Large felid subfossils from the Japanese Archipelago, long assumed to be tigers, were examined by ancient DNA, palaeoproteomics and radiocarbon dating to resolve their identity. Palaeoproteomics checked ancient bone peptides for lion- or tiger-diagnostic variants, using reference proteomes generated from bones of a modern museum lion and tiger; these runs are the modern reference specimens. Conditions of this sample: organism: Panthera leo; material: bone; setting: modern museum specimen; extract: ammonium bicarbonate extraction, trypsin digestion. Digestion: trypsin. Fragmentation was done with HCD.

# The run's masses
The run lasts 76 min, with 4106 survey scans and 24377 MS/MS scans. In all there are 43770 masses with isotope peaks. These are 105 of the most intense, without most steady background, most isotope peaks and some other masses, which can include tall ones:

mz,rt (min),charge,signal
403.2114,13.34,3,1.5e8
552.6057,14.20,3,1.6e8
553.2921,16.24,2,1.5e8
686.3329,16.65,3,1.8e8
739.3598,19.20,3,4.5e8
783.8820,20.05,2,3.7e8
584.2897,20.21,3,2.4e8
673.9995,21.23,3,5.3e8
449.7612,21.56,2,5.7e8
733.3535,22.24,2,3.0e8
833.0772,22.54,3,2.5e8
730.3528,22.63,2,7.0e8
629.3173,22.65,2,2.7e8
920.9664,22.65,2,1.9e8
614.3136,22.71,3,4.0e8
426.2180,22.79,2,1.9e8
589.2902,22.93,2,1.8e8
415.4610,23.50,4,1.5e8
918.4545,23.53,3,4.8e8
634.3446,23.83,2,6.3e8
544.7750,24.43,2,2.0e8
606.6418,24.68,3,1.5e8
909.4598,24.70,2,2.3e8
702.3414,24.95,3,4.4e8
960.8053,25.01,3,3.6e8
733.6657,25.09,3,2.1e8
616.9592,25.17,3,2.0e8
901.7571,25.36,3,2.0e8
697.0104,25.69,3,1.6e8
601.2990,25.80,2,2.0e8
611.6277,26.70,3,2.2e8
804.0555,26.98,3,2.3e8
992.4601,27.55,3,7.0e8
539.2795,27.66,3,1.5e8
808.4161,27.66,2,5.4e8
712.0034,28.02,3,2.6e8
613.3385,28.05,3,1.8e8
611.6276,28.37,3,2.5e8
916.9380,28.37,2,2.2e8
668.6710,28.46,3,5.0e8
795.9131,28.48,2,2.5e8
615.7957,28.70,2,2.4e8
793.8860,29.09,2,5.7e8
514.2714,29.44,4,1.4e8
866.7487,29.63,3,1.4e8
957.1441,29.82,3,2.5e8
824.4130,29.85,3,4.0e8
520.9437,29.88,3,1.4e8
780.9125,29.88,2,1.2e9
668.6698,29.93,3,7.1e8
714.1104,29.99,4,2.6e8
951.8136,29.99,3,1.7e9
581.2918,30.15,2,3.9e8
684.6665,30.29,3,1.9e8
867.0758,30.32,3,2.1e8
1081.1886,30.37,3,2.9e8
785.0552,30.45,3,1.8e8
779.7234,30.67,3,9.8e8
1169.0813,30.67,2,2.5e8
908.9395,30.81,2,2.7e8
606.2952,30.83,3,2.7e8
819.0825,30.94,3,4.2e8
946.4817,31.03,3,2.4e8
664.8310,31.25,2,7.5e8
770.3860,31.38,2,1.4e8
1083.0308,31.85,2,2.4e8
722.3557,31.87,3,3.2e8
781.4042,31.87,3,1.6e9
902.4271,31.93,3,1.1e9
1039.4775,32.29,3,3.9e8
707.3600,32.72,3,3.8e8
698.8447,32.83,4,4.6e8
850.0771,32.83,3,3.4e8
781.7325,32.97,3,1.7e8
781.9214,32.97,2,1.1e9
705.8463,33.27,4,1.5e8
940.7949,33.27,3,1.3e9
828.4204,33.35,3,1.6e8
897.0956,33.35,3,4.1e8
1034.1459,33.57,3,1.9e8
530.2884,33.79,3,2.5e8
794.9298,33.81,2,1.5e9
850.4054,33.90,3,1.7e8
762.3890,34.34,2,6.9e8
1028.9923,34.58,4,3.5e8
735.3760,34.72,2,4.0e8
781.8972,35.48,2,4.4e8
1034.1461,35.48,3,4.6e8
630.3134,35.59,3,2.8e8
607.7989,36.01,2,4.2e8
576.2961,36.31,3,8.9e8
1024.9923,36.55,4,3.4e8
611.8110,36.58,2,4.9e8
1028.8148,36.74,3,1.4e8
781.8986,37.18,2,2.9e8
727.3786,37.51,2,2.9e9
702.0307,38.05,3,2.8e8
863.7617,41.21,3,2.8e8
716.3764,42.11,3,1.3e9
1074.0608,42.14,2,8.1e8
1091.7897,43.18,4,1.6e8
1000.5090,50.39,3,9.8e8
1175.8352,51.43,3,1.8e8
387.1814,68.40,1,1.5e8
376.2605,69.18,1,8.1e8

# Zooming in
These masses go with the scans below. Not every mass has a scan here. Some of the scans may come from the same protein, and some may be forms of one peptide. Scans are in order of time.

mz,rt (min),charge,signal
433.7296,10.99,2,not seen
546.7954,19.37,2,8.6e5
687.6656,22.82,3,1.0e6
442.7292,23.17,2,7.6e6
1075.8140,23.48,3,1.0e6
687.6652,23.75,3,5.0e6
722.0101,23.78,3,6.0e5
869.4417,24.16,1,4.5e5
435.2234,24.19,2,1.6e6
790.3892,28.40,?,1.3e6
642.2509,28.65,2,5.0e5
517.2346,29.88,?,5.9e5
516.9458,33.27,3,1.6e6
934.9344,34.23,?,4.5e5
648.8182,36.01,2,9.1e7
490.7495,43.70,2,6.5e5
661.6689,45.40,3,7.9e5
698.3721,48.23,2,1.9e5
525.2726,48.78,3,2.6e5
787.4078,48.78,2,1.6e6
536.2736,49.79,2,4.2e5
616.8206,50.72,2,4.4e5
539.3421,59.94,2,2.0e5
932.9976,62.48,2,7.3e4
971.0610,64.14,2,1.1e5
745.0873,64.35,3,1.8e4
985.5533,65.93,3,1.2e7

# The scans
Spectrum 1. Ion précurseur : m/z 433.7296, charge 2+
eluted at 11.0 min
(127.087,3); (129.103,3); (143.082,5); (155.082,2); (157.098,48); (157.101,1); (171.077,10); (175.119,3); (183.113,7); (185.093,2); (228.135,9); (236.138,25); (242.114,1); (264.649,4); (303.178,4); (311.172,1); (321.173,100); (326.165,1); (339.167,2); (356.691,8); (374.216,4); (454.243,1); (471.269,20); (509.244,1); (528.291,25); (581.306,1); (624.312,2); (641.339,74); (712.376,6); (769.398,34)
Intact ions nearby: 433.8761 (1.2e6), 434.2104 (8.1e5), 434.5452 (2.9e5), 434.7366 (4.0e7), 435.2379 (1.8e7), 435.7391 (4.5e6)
Ions assigned:
ion	m/z
y1	175.119
y3	303.178
y4	374.216
y8	712.376
y8++	356.691
y9	769.398
b2	155.082
a2	127.087
Possible sequences:
1. PGPPGSAGAR (99%)

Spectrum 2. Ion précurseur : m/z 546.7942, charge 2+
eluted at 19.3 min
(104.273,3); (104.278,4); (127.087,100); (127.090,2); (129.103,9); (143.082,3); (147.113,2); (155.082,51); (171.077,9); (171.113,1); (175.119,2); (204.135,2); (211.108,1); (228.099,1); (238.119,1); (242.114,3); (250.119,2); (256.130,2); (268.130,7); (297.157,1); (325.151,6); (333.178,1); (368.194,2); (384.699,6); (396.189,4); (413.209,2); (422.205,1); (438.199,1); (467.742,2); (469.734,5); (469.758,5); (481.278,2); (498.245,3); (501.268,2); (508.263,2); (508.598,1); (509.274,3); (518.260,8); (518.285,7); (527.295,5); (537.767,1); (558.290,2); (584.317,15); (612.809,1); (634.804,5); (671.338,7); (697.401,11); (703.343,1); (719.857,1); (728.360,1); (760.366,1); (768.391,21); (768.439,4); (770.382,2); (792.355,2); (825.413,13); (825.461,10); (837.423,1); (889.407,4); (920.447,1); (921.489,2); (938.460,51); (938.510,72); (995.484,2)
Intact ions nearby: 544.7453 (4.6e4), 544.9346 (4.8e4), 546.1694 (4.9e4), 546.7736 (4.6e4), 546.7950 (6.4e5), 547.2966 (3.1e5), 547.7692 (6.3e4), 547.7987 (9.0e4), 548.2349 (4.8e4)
Ions assigned:
ion	m/z
y1	175.119
y5	527.295
y6	584.317
y7	697.401
y8	768.439
y9	825.461
y10	938.510
y10++	469.758
y11++	518.285
b2	155.082
b3	268.130
b4	325.151
b5	396.189
b6	509.274
y10-NH3	921.489
b3-H2O	250.119
a2	127.087
a4	297.157
a5	368.194
a6	481.278
int. P(ox)G-CO	143.082
int. P(ox)G	171.077
int. LG	171.113
int. PP(ox)	211.108
int. GPT-H2O	238.119
int. P(ox)GA	242.114
int. GPT	256.130
Possible sequences:
1. GPP(ox)GALGPTGPR (90%)

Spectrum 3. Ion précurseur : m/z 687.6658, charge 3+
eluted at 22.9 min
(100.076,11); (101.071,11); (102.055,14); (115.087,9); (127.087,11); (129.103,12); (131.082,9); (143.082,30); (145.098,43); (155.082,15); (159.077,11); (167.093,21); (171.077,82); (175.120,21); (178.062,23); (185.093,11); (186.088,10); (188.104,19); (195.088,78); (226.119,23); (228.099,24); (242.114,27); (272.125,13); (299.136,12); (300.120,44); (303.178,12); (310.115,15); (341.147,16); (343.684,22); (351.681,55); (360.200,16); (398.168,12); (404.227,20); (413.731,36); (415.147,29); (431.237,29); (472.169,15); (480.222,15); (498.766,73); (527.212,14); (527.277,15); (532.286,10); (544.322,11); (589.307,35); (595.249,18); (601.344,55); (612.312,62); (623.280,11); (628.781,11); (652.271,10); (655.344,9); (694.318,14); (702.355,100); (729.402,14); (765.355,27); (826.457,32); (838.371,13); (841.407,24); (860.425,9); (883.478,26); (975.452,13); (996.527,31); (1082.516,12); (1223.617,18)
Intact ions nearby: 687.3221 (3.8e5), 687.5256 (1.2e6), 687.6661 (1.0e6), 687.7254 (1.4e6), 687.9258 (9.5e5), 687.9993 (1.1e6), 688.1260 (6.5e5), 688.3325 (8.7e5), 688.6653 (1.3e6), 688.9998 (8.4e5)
Ions assigned:
ion	m/z
y1	175.120
y2	303.178
y3	360.200
y4	431.237
y5	532.286
y6	589.307
y13	1223.617
y13++	612.312
b3	242.114
b4	299.136
b11	838.371
imm(Q)	101.071
Possible sequences:
1. GSPGADGPAGAPGTPGPQGTAGQR (40%)
2. something unlisted (60%)

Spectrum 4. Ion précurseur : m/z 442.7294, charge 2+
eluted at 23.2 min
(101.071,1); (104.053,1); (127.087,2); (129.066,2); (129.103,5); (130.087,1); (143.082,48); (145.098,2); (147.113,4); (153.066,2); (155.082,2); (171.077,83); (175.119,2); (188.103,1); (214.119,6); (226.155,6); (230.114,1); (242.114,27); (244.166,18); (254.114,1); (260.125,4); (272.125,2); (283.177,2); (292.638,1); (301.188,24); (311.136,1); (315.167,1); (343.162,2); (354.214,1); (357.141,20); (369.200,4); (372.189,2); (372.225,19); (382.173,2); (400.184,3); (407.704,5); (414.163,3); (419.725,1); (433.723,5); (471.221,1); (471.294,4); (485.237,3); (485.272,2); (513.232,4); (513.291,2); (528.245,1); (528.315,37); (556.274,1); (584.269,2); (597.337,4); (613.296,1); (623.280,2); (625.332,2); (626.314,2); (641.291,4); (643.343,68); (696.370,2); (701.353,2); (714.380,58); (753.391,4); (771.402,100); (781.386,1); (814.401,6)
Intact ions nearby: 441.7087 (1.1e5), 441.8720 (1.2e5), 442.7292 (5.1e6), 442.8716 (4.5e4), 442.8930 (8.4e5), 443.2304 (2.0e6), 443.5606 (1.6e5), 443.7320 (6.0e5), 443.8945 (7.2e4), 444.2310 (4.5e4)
Ions assigned:
ion	m/z
y1	147.113
y2	244.166
y3	301.188
y4	372.225
b4	513.232
b5	584.269
b6	641.291
y1-H2O	129.103
y1-NH3	130.087
y2-H2O	226.155
y3-H2O	283.177
y4-H2O	354.214
b6-H2O	623.280
a4	485.237
a5	556.274
a6	613.296
p-H2O++	433.723
Possible sequences:
1. VYYSAGPK (65%)
2. something unlisted (35%)

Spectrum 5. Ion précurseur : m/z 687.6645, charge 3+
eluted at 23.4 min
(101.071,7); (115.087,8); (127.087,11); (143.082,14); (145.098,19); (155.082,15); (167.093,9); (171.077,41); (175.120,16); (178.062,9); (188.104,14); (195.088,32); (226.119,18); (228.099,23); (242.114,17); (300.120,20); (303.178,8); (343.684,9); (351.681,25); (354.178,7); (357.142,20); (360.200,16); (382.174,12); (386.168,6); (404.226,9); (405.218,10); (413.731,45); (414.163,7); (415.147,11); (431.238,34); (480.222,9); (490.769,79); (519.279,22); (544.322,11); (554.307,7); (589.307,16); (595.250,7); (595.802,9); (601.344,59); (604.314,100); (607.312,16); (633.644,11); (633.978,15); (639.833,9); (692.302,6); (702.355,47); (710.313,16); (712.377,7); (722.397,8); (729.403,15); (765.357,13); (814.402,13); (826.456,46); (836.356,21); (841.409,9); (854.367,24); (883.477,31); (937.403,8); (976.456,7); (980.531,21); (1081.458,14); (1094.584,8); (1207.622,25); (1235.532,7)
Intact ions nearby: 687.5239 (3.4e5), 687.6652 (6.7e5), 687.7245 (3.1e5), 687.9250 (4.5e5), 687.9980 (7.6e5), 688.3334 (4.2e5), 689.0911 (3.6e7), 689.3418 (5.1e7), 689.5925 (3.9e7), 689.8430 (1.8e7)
Ions assigned:
ion	m/z
y1	175.120
y2	303.178
y3	360.200
y4	431.238
y6	589.307
b3	242.114
b9	710.313
b9-H2O	692.302
imm(Q)	101.071
Possible sequences:
1. GSPGADGPAGAPGTPGPQGTAGQR (40%)
2. something unlisted (60%)

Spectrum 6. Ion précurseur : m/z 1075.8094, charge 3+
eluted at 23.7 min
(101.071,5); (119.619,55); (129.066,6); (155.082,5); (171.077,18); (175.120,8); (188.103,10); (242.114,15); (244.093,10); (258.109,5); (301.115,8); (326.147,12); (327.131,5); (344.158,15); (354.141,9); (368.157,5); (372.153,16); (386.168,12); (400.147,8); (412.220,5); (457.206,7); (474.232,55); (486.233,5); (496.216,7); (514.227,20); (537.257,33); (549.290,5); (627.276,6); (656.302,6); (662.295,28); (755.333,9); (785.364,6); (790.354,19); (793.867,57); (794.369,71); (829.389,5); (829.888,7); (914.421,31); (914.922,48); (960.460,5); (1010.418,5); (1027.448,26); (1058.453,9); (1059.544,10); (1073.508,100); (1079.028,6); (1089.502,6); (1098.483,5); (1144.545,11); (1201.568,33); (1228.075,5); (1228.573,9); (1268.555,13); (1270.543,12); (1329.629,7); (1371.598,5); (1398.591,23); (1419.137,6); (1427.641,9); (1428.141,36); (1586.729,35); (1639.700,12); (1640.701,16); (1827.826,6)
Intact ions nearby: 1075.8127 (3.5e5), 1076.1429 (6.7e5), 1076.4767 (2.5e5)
Ions assigned: nothing assigned
Possible sequences: no reliable match

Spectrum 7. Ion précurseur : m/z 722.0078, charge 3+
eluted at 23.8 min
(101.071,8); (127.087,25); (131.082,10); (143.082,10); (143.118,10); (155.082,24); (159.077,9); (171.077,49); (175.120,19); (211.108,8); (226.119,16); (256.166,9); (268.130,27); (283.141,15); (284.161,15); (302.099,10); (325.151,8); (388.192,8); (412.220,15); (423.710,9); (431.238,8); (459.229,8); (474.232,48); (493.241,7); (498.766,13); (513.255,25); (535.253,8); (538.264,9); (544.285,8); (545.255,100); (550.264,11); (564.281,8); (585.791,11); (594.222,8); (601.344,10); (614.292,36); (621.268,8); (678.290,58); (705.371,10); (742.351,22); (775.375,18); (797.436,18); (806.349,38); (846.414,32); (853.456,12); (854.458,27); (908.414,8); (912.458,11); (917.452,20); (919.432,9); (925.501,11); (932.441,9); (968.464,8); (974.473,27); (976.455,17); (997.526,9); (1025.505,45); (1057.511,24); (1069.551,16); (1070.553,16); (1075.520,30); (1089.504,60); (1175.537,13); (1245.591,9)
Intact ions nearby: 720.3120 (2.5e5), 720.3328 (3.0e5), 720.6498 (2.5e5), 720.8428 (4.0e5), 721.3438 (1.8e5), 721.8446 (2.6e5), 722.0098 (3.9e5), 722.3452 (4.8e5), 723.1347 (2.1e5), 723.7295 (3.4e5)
Ions assigned:
ion	m/z
y1	175.120
y4	474.232
y5	621.268
y6	678.290
y7	806.349
y8	919.432
y9	976.455
y10	1089.504
y10++	545.255
b2	155.082
b3	226.119
b4	283.141
b6	493.241
b7	550.264
b10	775.375
b11	846.414
b12	917.452
b13	974.473
b14	1075.520
b16	1245.591
y6-CH4SO	614.292
y7-CH4SO	742.351
y9-CH4SO	912.458
y10-CH4SO	1025.505
y10-CH4SO++	513.255
y20-H2O++	932.441
b14-H2O	1057.511
a2	127.087
int. GT-CO	131.082
int. AA	143.082
int. GT	159.077
int. P(ox)G	171.077
int. PP(ox)	211.108
int. GPP(ox)	268.130
int. P(ox)GL	284.161
int. GPP(ox)G	325.151
int. P(ox)GLQ	412.220
imm(Q)	101.071
Possible sequences:
1. GPAGPP(ox)GPAGAAGTP(ox)GLQGM(ox)P(ox)GER (70%)
2. something unlisted (30%)

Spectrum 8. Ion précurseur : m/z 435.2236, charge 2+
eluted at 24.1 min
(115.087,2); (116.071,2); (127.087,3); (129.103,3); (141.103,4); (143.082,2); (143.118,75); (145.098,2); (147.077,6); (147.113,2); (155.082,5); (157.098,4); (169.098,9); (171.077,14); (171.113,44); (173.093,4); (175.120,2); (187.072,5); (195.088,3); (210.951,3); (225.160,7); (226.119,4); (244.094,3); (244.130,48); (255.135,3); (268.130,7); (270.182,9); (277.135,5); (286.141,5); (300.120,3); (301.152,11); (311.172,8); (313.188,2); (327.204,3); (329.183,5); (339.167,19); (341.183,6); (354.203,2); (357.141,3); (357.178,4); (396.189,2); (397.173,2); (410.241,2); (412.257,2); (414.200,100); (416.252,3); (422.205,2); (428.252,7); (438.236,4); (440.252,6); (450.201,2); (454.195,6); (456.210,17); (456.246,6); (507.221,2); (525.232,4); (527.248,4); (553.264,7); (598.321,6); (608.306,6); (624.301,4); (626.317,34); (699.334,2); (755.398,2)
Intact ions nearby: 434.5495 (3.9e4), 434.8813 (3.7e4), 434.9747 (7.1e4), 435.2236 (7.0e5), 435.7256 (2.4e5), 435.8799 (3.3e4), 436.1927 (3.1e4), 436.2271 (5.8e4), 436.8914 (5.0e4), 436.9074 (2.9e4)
Ions assigned:
ion	m/z
y1	147.077
y2	244.130
y4	456.210
y5	527.248
b7	626.317
y2-H2O	226.119
b7-H2O	608.306
a7	598.321
Possible sequences:
1. TVAAAPDPQ (95%)

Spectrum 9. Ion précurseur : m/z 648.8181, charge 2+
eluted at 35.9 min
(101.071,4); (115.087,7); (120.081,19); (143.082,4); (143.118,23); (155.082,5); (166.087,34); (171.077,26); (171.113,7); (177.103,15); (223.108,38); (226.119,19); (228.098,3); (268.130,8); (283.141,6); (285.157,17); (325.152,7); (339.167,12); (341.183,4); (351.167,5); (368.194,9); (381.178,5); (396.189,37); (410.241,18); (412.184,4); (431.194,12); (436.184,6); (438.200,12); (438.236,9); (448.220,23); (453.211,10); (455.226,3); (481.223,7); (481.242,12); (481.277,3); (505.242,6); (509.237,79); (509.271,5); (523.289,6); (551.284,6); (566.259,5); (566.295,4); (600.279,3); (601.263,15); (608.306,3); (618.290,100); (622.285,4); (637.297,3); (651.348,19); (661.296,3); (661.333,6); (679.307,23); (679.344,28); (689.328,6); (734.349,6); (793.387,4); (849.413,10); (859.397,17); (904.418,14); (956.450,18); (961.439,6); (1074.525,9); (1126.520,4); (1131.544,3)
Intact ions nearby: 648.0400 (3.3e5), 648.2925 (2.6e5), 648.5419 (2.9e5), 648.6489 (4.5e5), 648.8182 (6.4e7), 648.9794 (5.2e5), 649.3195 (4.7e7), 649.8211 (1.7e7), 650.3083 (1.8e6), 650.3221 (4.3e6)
Ions assigned:
ion	m/z
y4	448.220
y6	689.328
y8	859.397
y9	956.450
y11	1126.520
b2	171.113
b4	341.183
b5	438.236
b6	551.284
b7	608.306
b9	849.413
y4-NH3	431.194
a2	143.118
a5	410.241
a6	523.289
imm(Q)	101.071
Possible sequences:
1. GLP(ox)GPP(ox)GP(ox)QGESR (40%)
2. something unlisted (60%)

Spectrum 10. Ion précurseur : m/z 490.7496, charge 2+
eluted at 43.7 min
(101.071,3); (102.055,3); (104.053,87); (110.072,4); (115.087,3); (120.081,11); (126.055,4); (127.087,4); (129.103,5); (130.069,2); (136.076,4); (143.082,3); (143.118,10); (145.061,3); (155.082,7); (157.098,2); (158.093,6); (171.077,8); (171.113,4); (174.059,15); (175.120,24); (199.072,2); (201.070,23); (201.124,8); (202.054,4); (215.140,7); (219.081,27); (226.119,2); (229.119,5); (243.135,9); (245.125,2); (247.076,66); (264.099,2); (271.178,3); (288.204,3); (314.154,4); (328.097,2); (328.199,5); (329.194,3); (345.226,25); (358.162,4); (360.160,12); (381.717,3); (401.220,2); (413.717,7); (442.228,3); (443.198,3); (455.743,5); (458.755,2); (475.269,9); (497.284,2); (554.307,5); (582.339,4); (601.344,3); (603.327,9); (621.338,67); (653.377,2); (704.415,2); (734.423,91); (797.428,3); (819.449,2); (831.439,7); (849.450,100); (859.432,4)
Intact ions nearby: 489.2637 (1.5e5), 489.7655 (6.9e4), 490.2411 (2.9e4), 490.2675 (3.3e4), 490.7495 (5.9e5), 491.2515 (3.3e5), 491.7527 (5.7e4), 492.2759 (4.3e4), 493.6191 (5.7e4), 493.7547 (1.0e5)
Ions assigned:
ion	m/z
y1	175.120
y2	288.204
y3	345.226
y5	621.338
y6	734.423
y7	849.450
b2	247.076
b3	360.160
y1-NH3	158.093
y2-NH3	271.178
y3-NH3	328.199
y4-NH3	475.269
y5-H2O	603.327
y7-H2O	831.439
a2	219.081
int. GI-CO	143.118
int. GI	171.113
int. DL-CO	201.124
int. LE-CO	215.140
int. DL	229.119
int. LE	243.135
int. DLE	358.162
imm(E)	102.055
imm(M)	104.053
imm(F)	120.081
Possible sequences:
1. MDLEFGIR (99%)

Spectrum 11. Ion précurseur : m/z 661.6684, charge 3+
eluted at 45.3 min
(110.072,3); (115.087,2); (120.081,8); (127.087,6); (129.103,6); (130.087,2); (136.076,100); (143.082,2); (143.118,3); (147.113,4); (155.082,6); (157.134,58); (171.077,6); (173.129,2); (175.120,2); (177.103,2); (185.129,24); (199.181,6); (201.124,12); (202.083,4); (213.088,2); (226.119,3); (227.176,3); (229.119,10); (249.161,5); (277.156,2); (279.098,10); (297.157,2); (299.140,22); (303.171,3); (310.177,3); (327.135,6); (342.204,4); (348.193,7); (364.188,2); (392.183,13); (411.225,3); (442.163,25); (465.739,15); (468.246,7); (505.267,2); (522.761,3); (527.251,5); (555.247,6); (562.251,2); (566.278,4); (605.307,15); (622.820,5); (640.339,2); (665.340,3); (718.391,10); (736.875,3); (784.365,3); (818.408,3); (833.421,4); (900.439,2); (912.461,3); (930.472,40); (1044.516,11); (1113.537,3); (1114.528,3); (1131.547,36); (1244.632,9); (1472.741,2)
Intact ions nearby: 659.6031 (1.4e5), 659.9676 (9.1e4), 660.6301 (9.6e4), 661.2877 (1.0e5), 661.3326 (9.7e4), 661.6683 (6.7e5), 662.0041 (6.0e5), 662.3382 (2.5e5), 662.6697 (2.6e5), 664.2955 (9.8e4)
Ions assigned:
ion	m/z
y1	147.113
y2	310.177
y3	411.225
y4	468.246
y5	605.307
y6	718.391
y7	833.421
y8	930.472
y8++	465.739
y9	1044.516
y9++	522.761
y10	1131.547
y10++	566.278
y11	1244.632
y11++	622.820
y13	1472.741
y13++	736.875
y14++	818.408
b2	185.129
b3	348.193
y1-H2O	129.103
y1-NH3	130.087
y8-H2O	912.461
y10-H2O	1113.537
y10-NH3	1114.528
a2	157.134
int. IS-CO	173.129
int. LI-CO	199.181
int. IS	201.124
int. SN	202.083
int. PD	213.088
int. LI	227.176
int. DL	229.119
int. LY-CO	249.161
int. LY	277.156
int. YD	279.098
int. YY-CO	299.140
int. YY	327.135
int. DLI	342.204
int. YDL	392.183
int. YYD	442.163
int. YDLI	505.267
int. LYYD	555.247
imm(H)	110.072
imm(Y)	136.076
Possible sequences:
1. ALYYDLISNPDIHGTYK (99%)

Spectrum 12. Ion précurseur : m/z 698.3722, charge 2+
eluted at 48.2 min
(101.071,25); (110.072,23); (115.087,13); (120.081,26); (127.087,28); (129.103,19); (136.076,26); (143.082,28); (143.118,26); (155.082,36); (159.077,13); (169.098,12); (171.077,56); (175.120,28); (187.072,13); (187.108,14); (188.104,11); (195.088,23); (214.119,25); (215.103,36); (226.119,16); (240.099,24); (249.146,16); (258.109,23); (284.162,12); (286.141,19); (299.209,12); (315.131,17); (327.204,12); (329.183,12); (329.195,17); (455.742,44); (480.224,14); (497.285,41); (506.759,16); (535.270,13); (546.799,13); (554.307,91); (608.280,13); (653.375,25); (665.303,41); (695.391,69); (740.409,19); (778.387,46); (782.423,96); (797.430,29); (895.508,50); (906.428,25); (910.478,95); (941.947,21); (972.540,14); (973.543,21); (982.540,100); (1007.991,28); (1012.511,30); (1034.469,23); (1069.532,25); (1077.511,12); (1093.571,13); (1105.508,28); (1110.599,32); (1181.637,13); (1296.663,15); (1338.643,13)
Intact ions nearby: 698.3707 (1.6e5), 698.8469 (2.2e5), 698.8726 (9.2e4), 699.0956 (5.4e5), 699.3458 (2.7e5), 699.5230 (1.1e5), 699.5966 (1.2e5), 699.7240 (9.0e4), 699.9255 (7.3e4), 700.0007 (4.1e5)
Ions assigned:
ion	m/z
y1	175.120
y5	695.391
y6	782.423
y7	895.508
y8	982.540
y9	1110.599
y10	1181.637
y11	1296.663
b2	215.103
b3	286.141
y9-NH3	1093.571
y9-H2O++	546.799
a2	187.108
int. N(deam)AQ	315.131
int. QSL	329.183
imm(Q)	101.071
imm(F)	120.081
imm(Y)	136.076
Possible sequences:
1. VN(deam)AQSLSPYLFR (99%)

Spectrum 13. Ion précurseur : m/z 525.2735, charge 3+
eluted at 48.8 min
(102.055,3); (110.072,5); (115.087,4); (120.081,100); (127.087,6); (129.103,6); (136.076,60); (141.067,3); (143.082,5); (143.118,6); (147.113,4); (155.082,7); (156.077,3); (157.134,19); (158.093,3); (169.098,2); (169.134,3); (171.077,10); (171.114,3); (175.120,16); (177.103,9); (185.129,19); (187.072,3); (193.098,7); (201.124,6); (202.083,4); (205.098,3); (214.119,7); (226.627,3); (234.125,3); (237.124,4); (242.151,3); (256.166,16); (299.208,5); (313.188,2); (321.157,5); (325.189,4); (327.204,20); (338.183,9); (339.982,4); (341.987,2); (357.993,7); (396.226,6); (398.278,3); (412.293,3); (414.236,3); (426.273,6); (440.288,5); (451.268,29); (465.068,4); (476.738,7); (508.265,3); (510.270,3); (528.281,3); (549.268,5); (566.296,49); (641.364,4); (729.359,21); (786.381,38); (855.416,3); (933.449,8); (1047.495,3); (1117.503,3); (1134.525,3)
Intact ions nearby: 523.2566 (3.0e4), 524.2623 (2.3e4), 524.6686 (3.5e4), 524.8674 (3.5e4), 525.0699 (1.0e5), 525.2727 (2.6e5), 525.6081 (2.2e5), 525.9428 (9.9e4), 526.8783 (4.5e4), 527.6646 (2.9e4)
Ions assigned:
ion	m/z
y1	175.120
y2	338.183
y3	451.268
y4	566.296
y5	729.359
y6	786.381
y7	933.449
y8	1047.495
y9	1134.525
b2	185.129
b3	256.166
b4	327.204
b5	440.288
b7	641.364
y1-NH3	158.093
y2-NH3	321.157
y4-NH3	549.268
y9-NH3	1117.503
a2	157.134
a4	299.208
a5	412.293
int. AA-CO	115.087
int. AA	143.082
int. FG-CO	177.103
int. IS	201.124
int. SN	202.083
int. FG	205.098
int. AAA	214.119
imm(F)	120.081
imm(Y)	136.076
Possible sequences:
1. LAAAISNFGYDLYR (99%)

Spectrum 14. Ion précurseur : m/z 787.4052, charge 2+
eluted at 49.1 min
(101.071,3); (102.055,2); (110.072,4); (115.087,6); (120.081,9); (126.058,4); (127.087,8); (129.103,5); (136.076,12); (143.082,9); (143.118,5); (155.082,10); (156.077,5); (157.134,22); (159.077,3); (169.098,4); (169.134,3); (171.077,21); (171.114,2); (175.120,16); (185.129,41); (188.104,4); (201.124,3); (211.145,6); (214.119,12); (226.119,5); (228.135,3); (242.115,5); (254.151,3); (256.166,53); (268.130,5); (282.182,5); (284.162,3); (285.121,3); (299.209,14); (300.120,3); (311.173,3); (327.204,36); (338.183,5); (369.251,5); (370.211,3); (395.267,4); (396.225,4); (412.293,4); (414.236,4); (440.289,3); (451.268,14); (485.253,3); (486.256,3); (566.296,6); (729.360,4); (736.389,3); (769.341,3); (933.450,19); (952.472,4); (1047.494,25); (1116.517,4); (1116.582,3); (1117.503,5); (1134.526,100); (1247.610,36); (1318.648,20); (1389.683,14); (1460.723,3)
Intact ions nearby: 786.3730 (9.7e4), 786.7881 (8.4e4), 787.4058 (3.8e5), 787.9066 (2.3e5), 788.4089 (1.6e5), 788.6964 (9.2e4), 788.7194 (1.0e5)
The same neutral mass as scan 13, at another charge and at about the same time. Recurring here: that scan's y1, y2, y3, y4, y5, y7, y8 and y9.
Ions assigned:
ion	m/z
y1	175.120
y2	338.183
y3	451.268
y4	566.296
y5	729.360
y7	933.450
y8	1047.494
y9	1134.526
y10	1247.610
y11	1318.648
y12	1389.683
y13	1460.723
b2	185.129
b3	256.166
b4	327.204
b5	440.289
y9-H2O	1116.517
y9-NH3	1117.503
a2	157.134
a4	299.209
a5	412.293
int. AA-CO	115.087
int. AA	143.082
int. IS	201.124
int. AAA	214.119
imm(F)	120.081
imm(Y)	136.076
Possible sequences:
1. LAAAISNFGYDLYR (99%)

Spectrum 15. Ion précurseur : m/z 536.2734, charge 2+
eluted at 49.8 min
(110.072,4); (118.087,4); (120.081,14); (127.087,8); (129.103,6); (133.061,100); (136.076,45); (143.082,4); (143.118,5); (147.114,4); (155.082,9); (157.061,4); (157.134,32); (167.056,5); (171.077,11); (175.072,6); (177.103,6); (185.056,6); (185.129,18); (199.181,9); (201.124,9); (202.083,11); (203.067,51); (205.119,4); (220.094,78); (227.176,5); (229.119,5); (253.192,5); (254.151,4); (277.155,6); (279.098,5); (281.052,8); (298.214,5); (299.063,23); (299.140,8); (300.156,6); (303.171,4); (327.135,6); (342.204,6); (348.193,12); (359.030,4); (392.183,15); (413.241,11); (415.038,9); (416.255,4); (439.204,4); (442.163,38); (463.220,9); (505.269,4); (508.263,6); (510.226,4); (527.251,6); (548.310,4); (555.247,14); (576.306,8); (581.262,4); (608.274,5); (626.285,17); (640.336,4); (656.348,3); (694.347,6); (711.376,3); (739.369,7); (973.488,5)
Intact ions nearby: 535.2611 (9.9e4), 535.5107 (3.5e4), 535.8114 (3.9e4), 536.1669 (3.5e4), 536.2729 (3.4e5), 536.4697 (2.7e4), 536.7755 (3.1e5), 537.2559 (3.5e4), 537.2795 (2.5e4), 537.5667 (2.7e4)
Against scan 11, the neutral mass is about 911.45 Da lighter. Recurring here: scan 11's b2 and b3. Moved by the same mass: scan 11's y9 to 133.061 (y1 here), y10 to 220.094 (y2 here).
Ions assigned:
ion	m/z
y1	133.061
y2	220.094
b2	185.129
b3	348.193
b5	626.285
b6	739.369
y2-H2O	202.083
y2-NH3	203.067
b5-H2O	608.274
a2	157.134
a6	711.376
int. LI-CO	199.181
int. IS	201.124
int. LI	227.176
int. DL	229.119
int. LY	277.155
int. YD	279.098
int. YY-CO	299.140
int. YY	327.135
int. DLI	342.204
int. YDL	392.183
int. YYD	442.163
int. YDLI	505.269
int. LYYD	555.247
imm(Y)	136.076
Possible sequences:
1. ALYYDLISN (99%)

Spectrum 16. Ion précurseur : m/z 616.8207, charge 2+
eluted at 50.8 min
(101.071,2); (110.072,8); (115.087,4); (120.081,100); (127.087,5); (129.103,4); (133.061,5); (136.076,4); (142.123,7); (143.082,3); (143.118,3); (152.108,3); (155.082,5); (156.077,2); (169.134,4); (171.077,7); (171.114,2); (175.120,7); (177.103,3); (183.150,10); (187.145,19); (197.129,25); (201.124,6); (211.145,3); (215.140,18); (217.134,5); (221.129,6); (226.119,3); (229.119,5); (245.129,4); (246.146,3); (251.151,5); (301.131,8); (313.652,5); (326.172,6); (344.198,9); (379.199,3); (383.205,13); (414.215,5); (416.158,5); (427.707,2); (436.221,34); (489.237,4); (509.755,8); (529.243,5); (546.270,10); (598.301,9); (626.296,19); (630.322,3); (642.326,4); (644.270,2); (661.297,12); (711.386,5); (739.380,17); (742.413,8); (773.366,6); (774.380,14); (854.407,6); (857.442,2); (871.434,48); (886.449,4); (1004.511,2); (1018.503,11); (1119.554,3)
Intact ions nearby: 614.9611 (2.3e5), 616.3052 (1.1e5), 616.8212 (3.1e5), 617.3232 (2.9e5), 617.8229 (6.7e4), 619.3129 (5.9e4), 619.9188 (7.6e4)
Ions assigned:
ion	m/z
y1	133.061
y2	246.146
y3	383.205
y4	546.270
y5	661.297
y6	774.380
y7	871.434
y7++	436.221
y8	1018.503
y8++	509.755
y9	1119.554
b2	215.140
y2-NH3	229.119
y4-NH3	529.243
y5-NH3	644.270
y7-NH3	854.407
y7-NH3++	427.707
b2-H2O	197.129
b3-H2O	344.198
a2	187.145
int. PL-CO	183.150
int. PL	211.145
int. FP-CO	217.134
int. FP	245.129
int. HL	251.151
int. YH	301.131
int. PLD	326.172
int. YHL	414.215
int. DYH	416.158
int. PLDY	489.237
int. PLDYH	626.296
int. PLDYHL	739.380
imm(H)	110.072
imm(F)	120.081
imm(Y)	136.076
Possible sequences:
1. LTFPLDYHLN (99%)

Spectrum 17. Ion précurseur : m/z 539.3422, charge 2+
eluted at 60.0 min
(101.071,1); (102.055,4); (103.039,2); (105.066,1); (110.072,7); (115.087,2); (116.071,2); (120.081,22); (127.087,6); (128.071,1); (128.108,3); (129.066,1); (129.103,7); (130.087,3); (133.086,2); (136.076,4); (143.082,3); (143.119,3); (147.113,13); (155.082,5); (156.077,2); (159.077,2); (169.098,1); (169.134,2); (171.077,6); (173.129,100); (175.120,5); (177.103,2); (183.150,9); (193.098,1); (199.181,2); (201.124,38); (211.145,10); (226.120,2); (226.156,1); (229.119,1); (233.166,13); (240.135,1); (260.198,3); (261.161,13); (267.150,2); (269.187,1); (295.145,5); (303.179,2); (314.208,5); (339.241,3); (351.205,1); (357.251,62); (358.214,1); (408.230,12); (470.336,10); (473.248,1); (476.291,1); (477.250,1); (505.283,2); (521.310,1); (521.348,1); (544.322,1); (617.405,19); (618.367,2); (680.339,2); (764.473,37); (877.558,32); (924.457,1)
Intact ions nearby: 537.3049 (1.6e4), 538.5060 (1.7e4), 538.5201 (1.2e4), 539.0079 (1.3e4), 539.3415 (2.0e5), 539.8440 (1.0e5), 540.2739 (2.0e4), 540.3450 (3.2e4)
Ions assigned:
ion	m/z
y1	147.113
y2	260.198
y3	357.251
y4	470.336
y5	617.405
y6	764.473
y7	877.558
b2	201.124
b3	314.208
y1-H2O	129.103
y1-NH3	130.087
y3-H2O	339.241
a2	173.129
int. LP-CO	183.150
int. LP	211.145
int. IF-CO	233.166
int. IF	261.161
int. FF-CO	267.150
int. FF	295.145
int. FLP	358.214
int. IFF	408.230
int. FFLP	505.283
int. IIFF	521.310
imm(F)	120.081
Possible sequences:
1. SIIFFLPLK (99%)

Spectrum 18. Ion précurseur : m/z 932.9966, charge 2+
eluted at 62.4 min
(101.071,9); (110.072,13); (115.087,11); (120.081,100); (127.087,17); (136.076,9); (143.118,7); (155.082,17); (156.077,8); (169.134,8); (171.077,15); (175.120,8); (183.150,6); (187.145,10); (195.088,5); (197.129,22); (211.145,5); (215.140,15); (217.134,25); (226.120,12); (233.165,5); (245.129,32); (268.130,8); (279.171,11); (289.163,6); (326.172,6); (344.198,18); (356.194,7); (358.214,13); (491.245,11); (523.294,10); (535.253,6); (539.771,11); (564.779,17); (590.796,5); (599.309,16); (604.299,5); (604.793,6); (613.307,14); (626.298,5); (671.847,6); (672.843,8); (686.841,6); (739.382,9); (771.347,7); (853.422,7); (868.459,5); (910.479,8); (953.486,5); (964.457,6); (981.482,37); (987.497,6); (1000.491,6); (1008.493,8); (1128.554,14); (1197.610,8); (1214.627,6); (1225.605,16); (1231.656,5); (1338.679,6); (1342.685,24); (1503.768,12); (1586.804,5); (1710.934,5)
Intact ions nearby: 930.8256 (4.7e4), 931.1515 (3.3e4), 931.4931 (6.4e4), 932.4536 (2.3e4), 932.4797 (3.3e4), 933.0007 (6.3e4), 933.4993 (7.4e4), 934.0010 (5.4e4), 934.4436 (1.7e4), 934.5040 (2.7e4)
Ions assigned:
ion	m/z
y2	279.171
y4	523.294
y12	1503.768
b2	215.140
b8	987.497
b10	1214.627
b11	1342.685
b11++	671.847
b13	1586.804
b2-H2O	197.129
b3-H2O	344.198
b10-NH3++	599.309
a2	187.145
int. PLD	326.172
int. LNQ	356.194
int. FPL	358.214
int. PLDYH	626.298
int. PLDYHL	739.382
imm(Q)	101.071
imm(H)	110.072
imm(F)	120.081
imm(Y)	136.076
Possible sequences:
1. LTFPLDYHLNQPFIF (65%)
2. something unlisted (35%)

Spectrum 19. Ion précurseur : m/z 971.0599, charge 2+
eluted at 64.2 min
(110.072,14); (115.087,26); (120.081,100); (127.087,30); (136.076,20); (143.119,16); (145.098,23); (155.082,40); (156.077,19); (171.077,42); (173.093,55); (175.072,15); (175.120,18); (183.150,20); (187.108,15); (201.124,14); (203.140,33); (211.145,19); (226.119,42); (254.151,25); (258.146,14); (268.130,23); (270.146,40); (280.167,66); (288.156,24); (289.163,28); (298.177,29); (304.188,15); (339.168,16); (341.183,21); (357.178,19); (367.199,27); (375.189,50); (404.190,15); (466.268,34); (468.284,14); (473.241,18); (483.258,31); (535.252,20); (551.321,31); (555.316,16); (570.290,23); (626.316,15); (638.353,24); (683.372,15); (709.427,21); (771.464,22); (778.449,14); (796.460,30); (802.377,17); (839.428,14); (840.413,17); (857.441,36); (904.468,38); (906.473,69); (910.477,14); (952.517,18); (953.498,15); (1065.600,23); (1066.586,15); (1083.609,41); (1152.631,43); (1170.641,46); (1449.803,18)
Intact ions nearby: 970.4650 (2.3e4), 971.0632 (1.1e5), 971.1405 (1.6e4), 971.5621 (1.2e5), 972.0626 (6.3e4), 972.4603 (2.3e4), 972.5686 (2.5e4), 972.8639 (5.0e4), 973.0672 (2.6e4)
Ions assigned:
ion	m/z
y2	203.140
y3	304.188
y8	771.464
b2	175.072
b3	288.156
b4	375.189
b9	857.441
b11	1083.609
b12	1170.641
b3-H2O	270.146
b4-H2O	357.178
b7-H2O	626.316
b9-H2O	839.428
b9-NH3	840.413
b10-H2O	952.517
b10-NH3	953.498
b11-H2O	1065.600
b11-NH3	1066.586
b12-H2O	1152.631
b15-H2O	1449.803
int. SVA	258.146
int. LSP-H2O	280.167
int. LSP	298.177
int. PLSVA	468.284
int. PTANV	483.258
Possible sequences:
1. SSLSPTANVLLSPLSVATAL (90%)

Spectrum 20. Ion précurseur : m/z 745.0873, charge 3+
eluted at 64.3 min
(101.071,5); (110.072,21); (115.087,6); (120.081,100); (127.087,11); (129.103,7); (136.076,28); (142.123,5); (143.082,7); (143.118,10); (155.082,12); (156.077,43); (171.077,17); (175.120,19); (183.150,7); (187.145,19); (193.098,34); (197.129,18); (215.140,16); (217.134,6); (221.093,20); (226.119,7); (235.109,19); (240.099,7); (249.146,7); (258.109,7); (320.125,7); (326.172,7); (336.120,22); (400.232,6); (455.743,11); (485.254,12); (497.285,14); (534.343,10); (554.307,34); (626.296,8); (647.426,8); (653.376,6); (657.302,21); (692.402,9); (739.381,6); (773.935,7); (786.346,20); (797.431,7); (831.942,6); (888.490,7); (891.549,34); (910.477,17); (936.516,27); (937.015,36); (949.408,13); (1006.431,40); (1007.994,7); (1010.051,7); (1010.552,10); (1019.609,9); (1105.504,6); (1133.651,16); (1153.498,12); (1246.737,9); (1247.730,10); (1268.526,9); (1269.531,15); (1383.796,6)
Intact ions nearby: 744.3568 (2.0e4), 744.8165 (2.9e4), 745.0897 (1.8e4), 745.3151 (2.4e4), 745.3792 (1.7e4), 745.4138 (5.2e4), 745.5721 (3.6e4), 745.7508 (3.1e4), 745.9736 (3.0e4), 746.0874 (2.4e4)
Against scan 16, the neutral mass is about 1000.61 Da heavier. Recurring here: scan 16's b2. Moved by the same mass, divided by the ion's charge: that scan's y1 to 1133.651 (y9 here), y2 to 1246.737 (y10 here), y3 to 1383.796 (y11 here), y7++ to 936.516 (y15++ here), y8++ to 1010.051 (y16++ here).
Ions assigned:
ion	m/z
y1	175.120
y4	534.343
y5	647.426
y7	891.549
y8	1019.609
y9	1133.651
y10	1246.737
y11	1383.796
y11++	692.402
y12++	773.935
y15++	936.516
y16++	1010.051
b2	215.140
b2-H2O	197.129
a2	187.145
int. PLD	326.172
int. PLDYH	626.296
int. PLDYHL	739.381
imm(Q)	101.071
imm(H)	110.072
imm(F)	120.081
imm(Y)	136.076
y15++ iso1	937.015
y16++ iso1	1010.552
y10 iso1	1247.730
Possible sequences:
1. LTFPLDYHLNQPFIFVLR (90%)

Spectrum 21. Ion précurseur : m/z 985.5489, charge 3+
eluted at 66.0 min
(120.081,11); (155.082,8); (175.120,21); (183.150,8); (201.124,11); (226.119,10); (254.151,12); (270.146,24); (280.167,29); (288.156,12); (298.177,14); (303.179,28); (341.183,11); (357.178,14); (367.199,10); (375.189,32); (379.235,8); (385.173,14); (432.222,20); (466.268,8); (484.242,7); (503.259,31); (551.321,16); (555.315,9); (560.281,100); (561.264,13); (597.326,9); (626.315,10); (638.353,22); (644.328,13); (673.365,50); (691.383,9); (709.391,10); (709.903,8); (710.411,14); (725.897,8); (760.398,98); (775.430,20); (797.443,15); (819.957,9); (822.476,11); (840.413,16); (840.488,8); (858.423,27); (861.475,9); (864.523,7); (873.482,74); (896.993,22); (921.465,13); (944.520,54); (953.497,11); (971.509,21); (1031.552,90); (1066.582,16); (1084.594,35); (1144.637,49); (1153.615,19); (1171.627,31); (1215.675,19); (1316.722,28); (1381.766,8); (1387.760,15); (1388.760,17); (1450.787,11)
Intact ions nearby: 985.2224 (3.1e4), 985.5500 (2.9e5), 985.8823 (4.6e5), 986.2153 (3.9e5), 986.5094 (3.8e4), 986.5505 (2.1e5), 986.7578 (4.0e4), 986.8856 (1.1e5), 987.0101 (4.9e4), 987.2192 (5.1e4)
Ions assigned:
ion	m/z
y1	175.120
y2	303.179
y3	432.222
y4	503.259
y5	560.281
y6	673.365
y7	760.398
y8	873.482
y9	944.520
y10	1031.552
y11	1144.637
y12	1215.675
y13	1316.722
y14	1387.760
b3	288.156
b4	375.189
b7	644.328
b9	858.423
b10	971.509
b11	1084.594
b12	1171.627
b14	1381.766
b3-H2O	270.146
b4-H2O	357.178
b7-H2O	626.315
b9-H2O	840.413
b10-H2O	953.497
b11-H2O	1066.582
b12-H2O	1153.615
b15-H2O	1450.787
int. SL	201.124
int. LSP-H2O	280.167
int. LSP	298.177
int. PTAN(deam)	385.173
int. PTAN(deam)V	484.242
int. PTAN(deam)VL	597.326
y14 iso1	1388.760
Possible sequences:
1. SSLSPTAN(deam)VLLSPLSVATALSALSLGAEQR (95%)

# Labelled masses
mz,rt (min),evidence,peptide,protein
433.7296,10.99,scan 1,PGPPGSAGAR,COL12A1
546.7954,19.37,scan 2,GPP(ox)GALGPTGPR,COL3A1
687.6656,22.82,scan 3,GSPGADGPAGAPGTPGPQGTAGQR (only a guess),-
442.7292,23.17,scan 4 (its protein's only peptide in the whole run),VYYSAGPK (uncertain),"SCO2, if the peptide is right (rests on one peptide)"
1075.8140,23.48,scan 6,no label,-
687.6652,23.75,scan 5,GSPGADGPAGAPGTPGPQGTAGQR (only a guess),-
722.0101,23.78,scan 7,GPAGPP(ox)GPAGAAGTP(ox)GLQGM(ox)P(ox)GER (uncertain),"COL3A1, if the peptide is right"
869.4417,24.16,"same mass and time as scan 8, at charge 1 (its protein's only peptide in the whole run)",TVAAAPDPQ,Gag-Pol polyprotein (A0A9V1FBF9) (rests on one peptide)
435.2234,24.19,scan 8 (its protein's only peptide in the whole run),TVAAAPDPQ,Gag-Pol polyprotein (A0A9V1FBF9) (rests on one peptide)
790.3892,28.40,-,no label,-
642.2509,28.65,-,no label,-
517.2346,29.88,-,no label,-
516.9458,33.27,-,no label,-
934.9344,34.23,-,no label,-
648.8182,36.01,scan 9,GLP(ox)GPP(ox)GP(ox)QGESR (only a guess),"COL12A1, if the peptide is right"
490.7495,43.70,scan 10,MDLEFGIR,SPP2
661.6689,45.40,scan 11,ALYYDLISNPDIHGTYK,SERPINF1
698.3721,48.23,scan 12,VN(deam)AQSLSPYLFR,SPP2
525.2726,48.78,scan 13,LAAAISNFGYDLYR,SERPINF1
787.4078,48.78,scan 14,LAAAISNFGYDLYR,SERPINF1
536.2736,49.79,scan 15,ALYYDLISN,SERPINF1
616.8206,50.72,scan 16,LTFPLDYHLN,SERPINF1
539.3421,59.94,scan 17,SIIFFLPLK,SERPINF1
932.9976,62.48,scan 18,LTFPLDYHLNQPFIF (uncertain),"SERPINF1, if the peptide is right"
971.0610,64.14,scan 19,SSLSPTANVLLSPLSVATAL,SERPINF1
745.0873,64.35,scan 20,LTFPLDYHLNQPFIFVLR,SERPINF1
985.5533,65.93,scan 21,SSLSPTAN(deam)VLLSPLSVATALSALSLGAEQR,SERPINF1

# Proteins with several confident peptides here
- Scans 10 and 12: 2 peptides of Secreted phosphoprotein 24 (SPP2, A0A8C8X8Q2, Panthera leo). These scans cover residues 49-60 and 79-86 of its 207 residues.
- Scans 11, 13, 14, 15, 16, 17, 19, 20 and 21: 8 peptides of Serpin family F member 1 (SERPINF1, A0A8C8XBP0, Panthera leo). These scans cover residues 53-66, 69-98, 106-122, 272-280 and 381-398 of its 417 residues. Scan 18 may belong here too.